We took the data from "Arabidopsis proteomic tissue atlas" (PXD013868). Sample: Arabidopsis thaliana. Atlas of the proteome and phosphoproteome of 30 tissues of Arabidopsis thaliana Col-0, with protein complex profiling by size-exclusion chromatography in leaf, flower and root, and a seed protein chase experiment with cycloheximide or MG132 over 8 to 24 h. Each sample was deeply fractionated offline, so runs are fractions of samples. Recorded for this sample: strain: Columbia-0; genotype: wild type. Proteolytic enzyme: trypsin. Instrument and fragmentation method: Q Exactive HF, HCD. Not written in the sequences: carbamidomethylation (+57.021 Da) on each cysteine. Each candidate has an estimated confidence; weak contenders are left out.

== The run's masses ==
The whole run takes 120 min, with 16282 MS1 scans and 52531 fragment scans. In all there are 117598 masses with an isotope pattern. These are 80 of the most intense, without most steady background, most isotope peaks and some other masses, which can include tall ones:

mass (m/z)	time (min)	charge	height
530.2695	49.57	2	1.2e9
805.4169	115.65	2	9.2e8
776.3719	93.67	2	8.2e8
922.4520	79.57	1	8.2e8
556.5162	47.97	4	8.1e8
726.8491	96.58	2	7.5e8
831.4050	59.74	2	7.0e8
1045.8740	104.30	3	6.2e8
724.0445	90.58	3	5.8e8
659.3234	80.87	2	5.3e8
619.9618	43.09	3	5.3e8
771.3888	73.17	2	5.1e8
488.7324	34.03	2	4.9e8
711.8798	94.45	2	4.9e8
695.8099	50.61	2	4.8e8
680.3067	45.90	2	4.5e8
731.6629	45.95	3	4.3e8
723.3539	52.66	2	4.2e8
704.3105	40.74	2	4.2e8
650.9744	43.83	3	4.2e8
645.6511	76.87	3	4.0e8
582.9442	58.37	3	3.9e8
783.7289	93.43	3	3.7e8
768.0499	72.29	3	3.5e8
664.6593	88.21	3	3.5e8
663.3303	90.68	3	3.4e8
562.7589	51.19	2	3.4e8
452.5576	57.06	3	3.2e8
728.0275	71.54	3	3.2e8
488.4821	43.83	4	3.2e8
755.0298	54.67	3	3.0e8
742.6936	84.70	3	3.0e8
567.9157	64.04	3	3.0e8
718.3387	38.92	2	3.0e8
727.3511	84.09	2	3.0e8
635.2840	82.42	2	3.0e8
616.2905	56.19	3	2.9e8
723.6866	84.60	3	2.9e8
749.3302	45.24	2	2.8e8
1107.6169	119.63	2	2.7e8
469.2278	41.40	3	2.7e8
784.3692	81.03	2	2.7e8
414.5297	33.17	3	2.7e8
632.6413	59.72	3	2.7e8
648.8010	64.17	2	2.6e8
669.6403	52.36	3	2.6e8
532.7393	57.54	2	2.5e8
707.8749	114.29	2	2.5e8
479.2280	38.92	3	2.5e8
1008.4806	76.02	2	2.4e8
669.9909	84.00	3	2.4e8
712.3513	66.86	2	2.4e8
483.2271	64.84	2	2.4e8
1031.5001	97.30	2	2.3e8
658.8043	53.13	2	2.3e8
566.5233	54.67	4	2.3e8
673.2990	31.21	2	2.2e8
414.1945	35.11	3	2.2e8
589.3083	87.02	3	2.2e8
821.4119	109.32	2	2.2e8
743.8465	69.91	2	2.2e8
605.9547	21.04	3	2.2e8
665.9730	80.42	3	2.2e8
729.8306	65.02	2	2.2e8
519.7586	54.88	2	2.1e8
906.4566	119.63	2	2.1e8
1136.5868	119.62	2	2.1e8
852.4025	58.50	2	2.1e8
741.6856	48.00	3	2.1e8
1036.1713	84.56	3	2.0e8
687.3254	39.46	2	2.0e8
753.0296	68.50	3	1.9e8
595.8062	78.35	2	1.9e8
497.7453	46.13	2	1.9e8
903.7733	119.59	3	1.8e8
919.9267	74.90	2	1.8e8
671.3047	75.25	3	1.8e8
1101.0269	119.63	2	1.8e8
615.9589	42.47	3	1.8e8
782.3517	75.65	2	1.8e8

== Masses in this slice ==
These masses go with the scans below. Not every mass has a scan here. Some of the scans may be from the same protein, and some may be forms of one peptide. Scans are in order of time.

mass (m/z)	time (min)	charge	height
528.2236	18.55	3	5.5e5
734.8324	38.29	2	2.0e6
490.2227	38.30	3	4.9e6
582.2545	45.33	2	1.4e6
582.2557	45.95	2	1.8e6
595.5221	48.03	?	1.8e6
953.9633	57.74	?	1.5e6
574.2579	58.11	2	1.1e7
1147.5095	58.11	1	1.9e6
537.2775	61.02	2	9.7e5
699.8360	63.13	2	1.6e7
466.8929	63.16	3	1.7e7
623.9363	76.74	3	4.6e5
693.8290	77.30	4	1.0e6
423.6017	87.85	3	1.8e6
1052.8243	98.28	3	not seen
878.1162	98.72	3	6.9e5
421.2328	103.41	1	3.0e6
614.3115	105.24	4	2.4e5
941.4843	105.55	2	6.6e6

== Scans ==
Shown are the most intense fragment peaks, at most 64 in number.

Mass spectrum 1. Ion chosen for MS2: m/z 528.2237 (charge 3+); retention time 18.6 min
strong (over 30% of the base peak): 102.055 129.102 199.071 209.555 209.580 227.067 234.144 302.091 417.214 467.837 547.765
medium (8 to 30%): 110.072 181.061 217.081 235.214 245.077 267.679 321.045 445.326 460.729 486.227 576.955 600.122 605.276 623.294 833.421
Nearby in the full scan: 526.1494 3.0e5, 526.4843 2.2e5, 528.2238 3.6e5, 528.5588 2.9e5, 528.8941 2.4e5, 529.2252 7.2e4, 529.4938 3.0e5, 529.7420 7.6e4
Marked peaks: 227.067: b2-H2O, 234.144: y2, 102.055: a1, 417.214: y7++, 129.102: y1-H2O, 547.765: y10++, 605.276: y11++, 623.294: y5, 217.081: a2, 110.072: H immonium, 460.729: y8++, 833.421: y7, 245.077: b2, 486.227: y4
What it could be:
1) EDEDSSSPIHHDSK | secure, 99%
Source protein: MAK10 homologue (C24_LOCUS7557, A0A5S9WXP3)

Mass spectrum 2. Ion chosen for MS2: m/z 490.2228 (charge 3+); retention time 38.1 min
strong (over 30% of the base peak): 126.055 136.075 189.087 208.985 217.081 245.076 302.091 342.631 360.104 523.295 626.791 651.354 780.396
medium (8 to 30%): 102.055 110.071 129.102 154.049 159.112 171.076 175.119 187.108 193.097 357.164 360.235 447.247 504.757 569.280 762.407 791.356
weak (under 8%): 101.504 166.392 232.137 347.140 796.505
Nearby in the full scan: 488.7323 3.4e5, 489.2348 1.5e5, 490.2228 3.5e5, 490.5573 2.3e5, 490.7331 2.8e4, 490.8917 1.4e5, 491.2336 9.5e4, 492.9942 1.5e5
Marked peaks: 189.087: a2, 217.081: b2, 360.104: internal-DED, 780.396: y6, 651.354: y5, 136.075: Y immonium, 626.791: y10++, 245.076: internal-ED, 523.295: y4, 102.055: E immonium, 504.757: y8++, 129.102: y1-H2O, 360.235: y3, 447.247: y7++, 569.280: y9++
What it could be:
1) SEDEDIEQYGRK | secure, 99%
Source protein: SUMO-activating enzyme subunit 2 (SAE2, Q9SJT1)

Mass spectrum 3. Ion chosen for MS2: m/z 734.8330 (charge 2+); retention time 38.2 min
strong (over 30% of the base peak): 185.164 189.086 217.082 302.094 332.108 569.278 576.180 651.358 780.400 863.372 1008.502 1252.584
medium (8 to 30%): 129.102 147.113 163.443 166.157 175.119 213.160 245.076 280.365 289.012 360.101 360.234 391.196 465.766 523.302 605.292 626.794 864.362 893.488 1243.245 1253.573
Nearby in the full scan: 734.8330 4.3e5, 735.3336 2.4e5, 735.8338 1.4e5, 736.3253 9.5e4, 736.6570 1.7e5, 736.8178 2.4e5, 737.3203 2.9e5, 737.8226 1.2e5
The same neutral mass as scan 2, at another charge and at about the same time. The peaks in common include that scan's b2, y3, y4, y5, y6, y9++ and y10++.
Marked peaks: 217.082: b2, 189.086: a2, 780.400: y6, 576.180: b5, 332.108: b3, 651.358: y5, 1008.502: y8, 569.278: y9++, 1252.584: y10, 893.488: y7, 626.794: y10++, 360.101: internal-DED, 360.234: y3, 245.076: internal-ED, 523.302: y4, 129.102: y1-H2O, 147.113: y1
What it could be:
1) SEDEDIEQYGRK | secure, 99%
Source protein: SUMO-activating enzyme subunit 2 (SAE2, Q9SJT1)

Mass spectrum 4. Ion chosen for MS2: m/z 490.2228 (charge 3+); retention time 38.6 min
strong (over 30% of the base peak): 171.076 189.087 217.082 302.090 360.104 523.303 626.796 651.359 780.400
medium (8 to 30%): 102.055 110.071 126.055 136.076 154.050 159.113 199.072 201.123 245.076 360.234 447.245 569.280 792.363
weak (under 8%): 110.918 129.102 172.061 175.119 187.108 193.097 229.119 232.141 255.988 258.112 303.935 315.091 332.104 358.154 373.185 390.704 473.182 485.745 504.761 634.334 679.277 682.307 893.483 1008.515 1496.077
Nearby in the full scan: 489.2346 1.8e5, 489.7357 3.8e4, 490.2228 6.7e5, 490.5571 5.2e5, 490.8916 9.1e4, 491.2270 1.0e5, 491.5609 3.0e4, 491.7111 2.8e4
The same precursor as scan 2. The peaks in common include that scan's y3, y4, y5, y6, y7++, y8++, y9++ and y10++.
Marked peaks: 189.087: a2, 217.082: b2, 360.104: internal-DED, 626.796: y10++, 780.400: y6, 651.359: y5, 523.303: y4, 136.076: Y immonium, 245.076: internal-ED, 447.245: y7++, 569.280: y9++, 199.072: b2-H2O, 360.234: y3, 201.123: internal-DI-CO, 102.055: E immonium, 682.307: y11-H2O++, 893.483: y7, 504.761: y8++, 229.119: internal-DI, 1008.515: y8, 390.704: y6++, 634.334: y5-NH3, 332.104: b3, 129.102: y1-H2O
What it could be:
1) SEDEDIEQYGRK | secure, 99%
Source protein: SUMO-activating enzyme subunit 2 (SAE2, Q9SJT1)

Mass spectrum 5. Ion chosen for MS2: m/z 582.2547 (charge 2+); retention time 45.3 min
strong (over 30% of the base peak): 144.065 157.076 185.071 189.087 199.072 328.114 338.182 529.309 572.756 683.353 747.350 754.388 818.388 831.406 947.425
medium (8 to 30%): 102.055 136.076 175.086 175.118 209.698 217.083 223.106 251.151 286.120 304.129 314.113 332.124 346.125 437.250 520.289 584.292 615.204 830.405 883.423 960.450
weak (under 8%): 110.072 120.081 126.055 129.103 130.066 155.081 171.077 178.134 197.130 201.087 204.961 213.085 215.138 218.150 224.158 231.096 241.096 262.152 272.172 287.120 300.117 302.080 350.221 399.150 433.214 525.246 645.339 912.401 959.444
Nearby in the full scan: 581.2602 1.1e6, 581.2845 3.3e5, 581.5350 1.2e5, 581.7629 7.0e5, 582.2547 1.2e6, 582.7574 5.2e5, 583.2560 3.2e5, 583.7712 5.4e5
Marked peaks: 818.388: y6, 747.350: y5, 199.072: b2-H2O, 328.114: b3-H2O, 338.182: y2, 754.388: y6-CH4SO, 189.087: a2, 683.353: y5-CH4SO, 947.425: y7, 217.083: b2, 584.292: y4, 102.055: E immonium, 175.118: y1, 136.076: Y immonium, 437.250: y3, 346.125: b3, 520.289: y4-CH4SO, 399.150: b4-H2O
What it could be:
1) DTEAYM(ox)VYR | secure, 99%
Source protein: Protein virilizer homolog (VIR, F4J8G7)

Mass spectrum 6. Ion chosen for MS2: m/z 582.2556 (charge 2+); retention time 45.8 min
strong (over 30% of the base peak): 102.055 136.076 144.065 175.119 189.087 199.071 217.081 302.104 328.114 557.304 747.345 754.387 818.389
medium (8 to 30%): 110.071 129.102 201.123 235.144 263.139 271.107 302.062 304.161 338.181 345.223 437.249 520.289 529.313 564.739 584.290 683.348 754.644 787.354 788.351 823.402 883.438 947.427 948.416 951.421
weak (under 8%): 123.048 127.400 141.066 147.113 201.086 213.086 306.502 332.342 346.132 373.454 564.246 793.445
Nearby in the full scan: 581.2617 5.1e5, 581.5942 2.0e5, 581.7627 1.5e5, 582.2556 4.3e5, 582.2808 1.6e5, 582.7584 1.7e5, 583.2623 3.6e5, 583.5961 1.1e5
Same precursor as scan 5. The peaks in common include that scan's b2, y1, y2, y3, y4, y5, y6 and y7.
Marked peaks: 136.076: Y immonium, 818.389: y6, 199.071: b2-H2O, 189.087: a2, 747.345: y5, 754.387: y6-CH4SO, 102.055: E immonium, 328.114: b3-H2O, 175.119: y1, 217.081: b2, 235.144: internal-VY-CO, 437.249: y3, 584.290: y4, 683.348: y5-CH4SO, 338.181: y2, 947.427: y7, 263.139: internal-VY, 520.289: y4-CH4SO, 201.086: internal-EA
What it could be:
1) DTEAYM(ox)VYR | secure, 99%
Source protein: Protein virilizer homolog (VIR, F4J8G7)

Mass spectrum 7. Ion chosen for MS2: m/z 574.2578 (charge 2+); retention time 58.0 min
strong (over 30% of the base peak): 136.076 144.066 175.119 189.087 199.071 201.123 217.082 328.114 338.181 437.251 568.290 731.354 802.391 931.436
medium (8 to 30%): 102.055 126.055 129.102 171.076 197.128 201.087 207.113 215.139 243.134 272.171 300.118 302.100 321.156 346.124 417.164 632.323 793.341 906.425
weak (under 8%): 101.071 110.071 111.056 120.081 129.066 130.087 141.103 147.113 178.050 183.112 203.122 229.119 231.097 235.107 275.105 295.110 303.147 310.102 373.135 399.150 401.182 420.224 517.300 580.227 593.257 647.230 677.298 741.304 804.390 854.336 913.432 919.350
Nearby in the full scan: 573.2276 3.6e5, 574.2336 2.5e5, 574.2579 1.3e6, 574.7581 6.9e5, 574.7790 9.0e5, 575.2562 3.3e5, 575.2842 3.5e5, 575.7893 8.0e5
Against scan 5, the neutral mass is about 15.99 Da lighter. The peaks in common include that scan's b2, b3, y1, y2 and y3. Shifted by that mass: that scan's y4 to 568.290, y5 to 731.354, y6 to 802.391, y7 to 931.436.
Marked peaks: 731.354: y5, 802.391: y6, 568.290: y4, 931.436: y7, 199.071: b2-H2O, 328.114: b3-H2O, 189.087: a2, 217.082: b2, 437.251: y3, 136.076: Y immonium, 175.119: y1, 338.181: y2, 346.124: b3, 102.055: E immonium, 417.164: b4, 321.156: y2-NH3, 201.087: internal-EA, 207.113: internal-AY-CO, 399.150: b4-H2O, 235.107: internal-AY, 231.097: internal-TE, 420.224: y3-NH3, 295.110: internal-YM, 580.227: b5
What it could be:
1) DTEAYMVYR | secure, 99%
Source protein: Protein virilizer homolog (VIR, F4J8G7)

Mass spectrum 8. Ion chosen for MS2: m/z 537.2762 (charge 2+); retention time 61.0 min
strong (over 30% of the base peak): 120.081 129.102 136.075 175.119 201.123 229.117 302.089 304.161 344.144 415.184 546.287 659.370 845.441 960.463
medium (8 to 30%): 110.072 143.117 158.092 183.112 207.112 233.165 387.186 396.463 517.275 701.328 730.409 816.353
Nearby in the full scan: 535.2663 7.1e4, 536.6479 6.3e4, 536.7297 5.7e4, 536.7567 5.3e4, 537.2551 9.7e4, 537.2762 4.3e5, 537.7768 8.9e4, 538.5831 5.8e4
Marked peaks: 845.441: y7, 546.287: y4, 960.463: y8, 175.119: y1, 659.370: y5, 304.161: y2, 201.123: a2, 344.144: b3, 415.184: b4, 229.117: b2, 730.409: y6, 387.186: a4, 158.092: y1-NH3
What it could be:
1) IDDAILEER | secure, 99%
Source protein: Adenylate kinase 4 (ADK1, O82514)

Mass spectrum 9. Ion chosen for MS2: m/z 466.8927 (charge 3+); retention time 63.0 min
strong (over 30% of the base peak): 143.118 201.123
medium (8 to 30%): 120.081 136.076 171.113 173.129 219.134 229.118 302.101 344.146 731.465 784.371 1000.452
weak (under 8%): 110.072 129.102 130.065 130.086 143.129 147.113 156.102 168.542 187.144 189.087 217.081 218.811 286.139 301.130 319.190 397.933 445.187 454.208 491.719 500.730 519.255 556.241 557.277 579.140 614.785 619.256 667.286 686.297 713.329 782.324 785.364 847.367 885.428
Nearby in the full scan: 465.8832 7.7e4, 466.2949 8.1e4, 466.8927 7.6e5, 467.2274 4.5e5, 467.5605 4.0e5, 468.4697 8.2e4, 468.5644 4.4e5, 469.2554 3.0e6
Marked peaks: 143.118: a2, 201.123: y2-H2O, 171.113: b2, 136.076: Y immonium, 1000.452: y9, 229.118: internal-LD, 219.134: y2, 344.146: internal-DID, 784.371: y7, 110.072: H immonium, 519.255: y4, 885.428: y8, 614.785: y11++, 286.139: b3, 189.087: internal-DT-CO, 491.719: y9-H2O++, 301.130: internal-HY, 713.329: y6, 557.277: y10++, 217.081: internal-DT, 500.730: y9++
What it could be:
1) GLDIDTAGHHYTV | secure, 99%
Source protein: ATPase 1, plasma membrane-type (AHA1, P20649)

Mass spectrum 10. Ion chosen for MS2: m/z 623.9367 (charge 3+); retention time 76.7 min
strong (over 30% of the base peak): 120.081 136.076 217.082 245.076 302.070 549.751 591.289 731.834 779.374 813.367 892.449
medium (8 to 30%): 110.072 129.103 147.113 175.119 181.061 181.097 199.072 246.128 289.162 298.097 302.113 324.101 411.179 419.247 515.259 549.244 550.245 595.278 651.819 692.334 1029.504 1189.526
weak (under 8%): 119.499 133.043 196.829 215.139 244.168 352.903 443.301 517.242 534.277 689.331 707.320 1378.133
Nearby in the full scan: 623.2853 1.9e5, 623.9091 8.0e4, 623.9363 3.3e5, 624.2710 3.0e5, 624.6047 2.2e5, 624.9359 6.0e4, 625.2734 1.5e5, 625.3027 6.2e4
Marked peaks: 136.076: Y immonium, 217.082: a2, 779.374: y7, 245.076: b2, 813.367: y13++, 731.834: y12++, 892.449: y8, 591.289: y5, 515.259: y9++, 419.247: y3, 1029.504: y9, 651.819: y11++, 692.334: y6, 110.072: H immonium, 1189.526: y10, 175.119: y1, 411.179: internal-LCH, 595.278: y10++, 324.101: internal-YC, 298.097: internal-CH, 534.277: y4, 517.242: y4-NH3, 133.043: C(cam) immonium
What it could be:
1) DEYCLCHLSTGDMLR | secure, 99%
Source protein: Adenylate kinase 4 (ADK1, O82514)

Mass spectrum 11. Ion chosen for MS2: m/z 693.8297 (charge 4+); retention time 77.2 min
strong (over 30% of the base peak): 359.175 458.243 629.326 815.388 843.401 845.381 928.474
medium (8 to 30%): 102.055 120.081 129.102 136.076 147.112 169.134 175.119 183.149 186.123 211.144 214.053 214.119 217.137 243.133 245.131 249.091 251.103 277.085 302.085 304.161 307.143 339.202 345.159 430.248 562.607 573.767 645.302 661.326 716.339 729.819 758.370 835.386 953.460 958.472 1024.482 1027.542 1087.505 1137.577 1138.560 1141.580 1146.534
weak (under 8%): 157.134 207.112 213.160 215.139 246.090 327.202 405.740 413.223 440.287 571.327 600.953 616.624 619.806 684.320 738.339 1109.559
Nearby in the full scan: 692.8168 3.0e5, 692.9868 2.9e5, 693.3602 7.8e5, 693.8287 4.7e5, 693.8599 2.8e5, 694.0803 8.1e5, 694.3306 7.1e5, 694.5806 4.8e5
Marked peaks: 845.381: b7, 843.401: y14++, 1087.505: b9, 958.472: b8, 562.607: y14+++, 102.055: E immonium, 645.302: b5, 716.339: b6, 729.819: y12-NH3++, 1146.534: y9, 120.081: F immonium, 129.102: y1-H2O, 147.112: y1, 307.143: y2, 339.202: internal-PLQ, 573.767: y9++, 738.339: y12++
What it could be:
1) RMLEDAELEPLQSNPHLEESFCK | probable, 90%
Source protein: MAK10 homologue (C24_LOCUS7557, A0A5S9WXP3)
Looks chimeric with: IMNVLGEPIDER (2+), giving 175.119: y1, 245.131: b2, 304.161: y2, 359.175: b3, 458.243: b4, 571.327: b5, 629.326: y5, 758.370: y6, 815.388: y7, 928.474: y8, 1027.542: y9, 1141.580: y10

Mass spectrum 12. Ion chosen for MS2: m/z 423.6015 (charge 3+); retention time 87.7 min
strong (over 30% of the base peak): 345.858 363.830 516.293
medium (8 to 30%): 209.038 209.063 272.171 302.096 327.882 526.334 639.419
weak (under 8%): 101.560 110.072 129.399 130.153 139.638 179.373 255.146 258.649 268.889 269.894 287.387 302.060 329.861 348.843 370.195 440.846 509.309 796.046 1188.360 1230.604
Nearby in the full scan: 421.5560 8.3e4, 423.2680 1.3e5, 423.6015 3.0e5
Marked peaks: 516.293: y4, 639.419: b6, 526.334: b5, 272.171: y2, 255.146: y2-NH3, 258.649: y4++, 509.309: b5-NH3
What it could be:
1) KLAVNLIPFPR picked at isotope +1 | probable, 85%
2) something else | outside chance, 15%
Source protein: Tubulin beta-3 chain (TUBB3, Q9ASR0) (or a close relative)

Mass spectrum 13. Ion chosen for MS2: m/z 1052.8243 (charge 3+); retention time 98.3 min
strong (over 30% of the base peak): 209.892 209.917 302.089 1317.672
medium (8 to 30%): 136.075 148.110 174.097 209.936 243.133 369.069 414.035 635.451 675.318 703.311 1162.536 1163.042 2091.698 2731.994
Marked peaks: none made
What it could be: unassigned

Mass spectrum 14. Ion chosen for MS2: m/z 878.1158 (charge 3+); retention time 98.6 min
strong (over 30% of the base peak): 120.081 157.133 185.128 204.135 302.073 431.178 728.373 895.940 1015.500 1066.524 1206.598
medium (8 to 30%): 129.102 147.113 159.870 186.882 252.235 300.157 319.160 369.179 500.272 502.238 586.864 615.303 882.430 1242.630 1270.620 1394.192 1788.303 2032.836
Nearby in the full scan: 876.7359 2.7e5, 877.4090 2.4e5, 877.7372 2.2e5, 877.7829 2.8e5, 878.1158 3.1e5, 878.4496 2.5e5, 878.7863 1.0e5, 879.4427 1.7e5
Marked peaks: 185.128: b2, 157.133: a2, 1206.598: y11, 204.135: y2, 895.940: y16++, 120.081: F immonium, 1066.524: y19++, 431.178: internal-N(deam)SID, 728.373: b7, 129.102: y1-H2O, 319.160: y3, 369.179: b4-H2O, 500.272: b5, 300.157: b3, 147.113: y1, 882.430: y8, 615.303: b6
What it could be:
1) IAN(deam)SIDLIGYVHQPVQFDSTLDGK picked at isotope +1 | probable, 90%
Source protein: Protein OSB4, chloroplastic (OSB4, Q9FYJ2)

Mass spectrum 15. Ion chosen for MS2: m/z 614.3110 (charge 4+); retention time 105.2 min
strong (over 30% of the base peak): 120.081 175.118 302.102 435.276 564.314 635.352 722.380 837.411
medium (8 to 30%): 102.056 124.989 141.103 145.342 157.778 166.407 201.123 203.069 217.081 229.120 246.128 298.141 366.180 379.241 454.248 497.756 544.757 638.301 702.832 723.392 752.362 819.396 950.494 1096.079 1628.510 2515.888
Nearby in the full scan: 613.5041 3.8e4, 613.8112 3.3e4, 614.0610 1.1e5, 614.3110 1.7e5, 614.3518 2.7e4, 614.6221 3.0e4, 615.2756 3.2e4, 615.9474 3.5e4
Marked peaks: 837.411: y7, 564.314: y4, 722.380: y6, 635.352: y5, 120.081: F immonium, 435.276: y3, 175.118: y1, 229.120: internal-LD, 950.494: y8, 217.081: internal-SE, 819.396: y7-H2O, 201.123: internal-IS, 544.757: b9++, 102.056: E immonium, 379.241: b3
What it could be:
1) KHIGYCISELDSVLDSAEFLR picked at isotope +2 | uncertain, 45%
2) KHIGYCLSELDSVLDSAEFLR picked at isotope +2 | uncertain, 45%
I/L variants: identical fragment masses.
Source protein: MAK10 homologue (C24_LOCUS7557, A0A5S9WXP3)

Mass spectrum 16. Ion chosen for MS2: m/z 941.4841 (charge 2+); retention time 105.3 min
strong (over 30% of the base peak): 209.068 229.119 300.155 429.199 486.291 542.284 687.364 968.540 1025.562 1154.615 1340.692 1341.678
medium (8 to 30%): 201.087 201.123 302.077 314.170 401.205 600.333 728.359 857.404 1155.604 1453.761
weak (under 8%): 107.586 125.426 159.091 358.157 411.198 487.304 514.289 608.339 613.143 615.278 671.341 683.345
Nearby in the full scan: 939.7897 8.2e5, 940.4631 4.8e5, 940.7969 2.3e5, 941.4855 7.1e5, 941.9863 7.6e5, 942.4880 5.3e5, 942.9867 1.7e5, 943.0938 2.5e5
Marked peaks: 1025.562: y10, 429.199: b4, 1340.692: y12, 1154.615: y11, 968.540: y9, 229.119: b2, 486.291: y4, 542.284: b5, 300.155: b3, 687.364: y6, 314.170: internal-LAE, 728.359: b6, 201.087: internal-AE, 201.123: a2, 857.404: b7, 1453.761: y13, 600.333: y5, 401.205: a4, 514.289: a5, 159.091: W immonium
What it could be:
1) DLAELWEGPALSNPIEK | secure, 99%
Source protein: Signal peptide peptidase-like 1 (SPPL1, Q93Z32)

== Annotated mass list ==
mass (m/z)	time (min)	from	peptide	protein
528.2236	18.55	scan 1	EDEDSSSPIHHDSK	MAK10 homologue (A0A5S9WXP3)
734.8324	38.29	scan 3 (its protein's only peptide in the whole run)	SEDEDIEQYGRK	SAE2 (rests on one peptide)
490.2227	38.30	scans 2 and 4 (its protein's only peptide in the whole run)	SEDEDIEQYGRK	SAE2 (rests on one peptide)
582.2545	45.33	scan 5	DTEAYM(ox)VYR	VIR
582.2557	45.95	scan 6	DTEAYM(ox)VYR	VIR
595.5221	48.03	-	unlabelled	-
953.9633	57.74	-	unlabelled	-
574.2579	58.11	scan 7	DTEAYMVYR	VIR
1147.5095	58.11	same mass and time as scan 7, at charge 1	DTEAYMVYR	VIR
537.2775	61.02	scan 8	IDDAILEER	ADK1
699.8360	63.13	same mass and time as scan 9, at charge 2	GLDIDTAGHHYTV	AHA1
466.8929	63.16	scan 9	GLDIDTAGHHYTV	AHA1
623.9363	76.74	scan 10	DEYCLCHLSTGDMLR	ADK1
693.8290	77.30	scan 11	RMLEDAELEPLQSNPHLEESFCK	MAK10 homologue (A0A5S9WXP3)
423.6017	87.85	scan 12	KLAVNLIPFPR picked at isotope +1	TUBB3 (or a close relative)
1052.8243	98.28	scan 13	unlabelled	-
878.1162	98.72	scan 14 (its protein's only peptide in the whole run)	IAN(deam)SIDLIGYVHQPVQFDSTLDGK picked at isotope +1	OSB4 (rests on one peptide)
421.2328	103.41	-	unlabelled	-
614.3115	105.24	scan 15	KHIGYCISELDSVLDSAEFLR picked at isotope +2 (I or L uncertain)	MAK10 homologue (A0A5S9WXP3)
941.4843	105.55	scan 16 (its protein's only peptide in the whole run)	DLAELWEGPALSNPIEK	SPPL1 (rests on one peptide)

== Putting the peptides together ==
- Scans 1, 11 and 15: 3 peptides of MAK10 homologue (C24_LOCUS7557, A0A5S9WXP3). These scans cover residues 6-19, 221-243 and 275-295 of its 728 residues.
- Scans 8 and 10: 2 peptides of Adenylate kinase 4 (ADK1, O82514). These scans cover residues 55-69 and 148-156 of its 246 residues.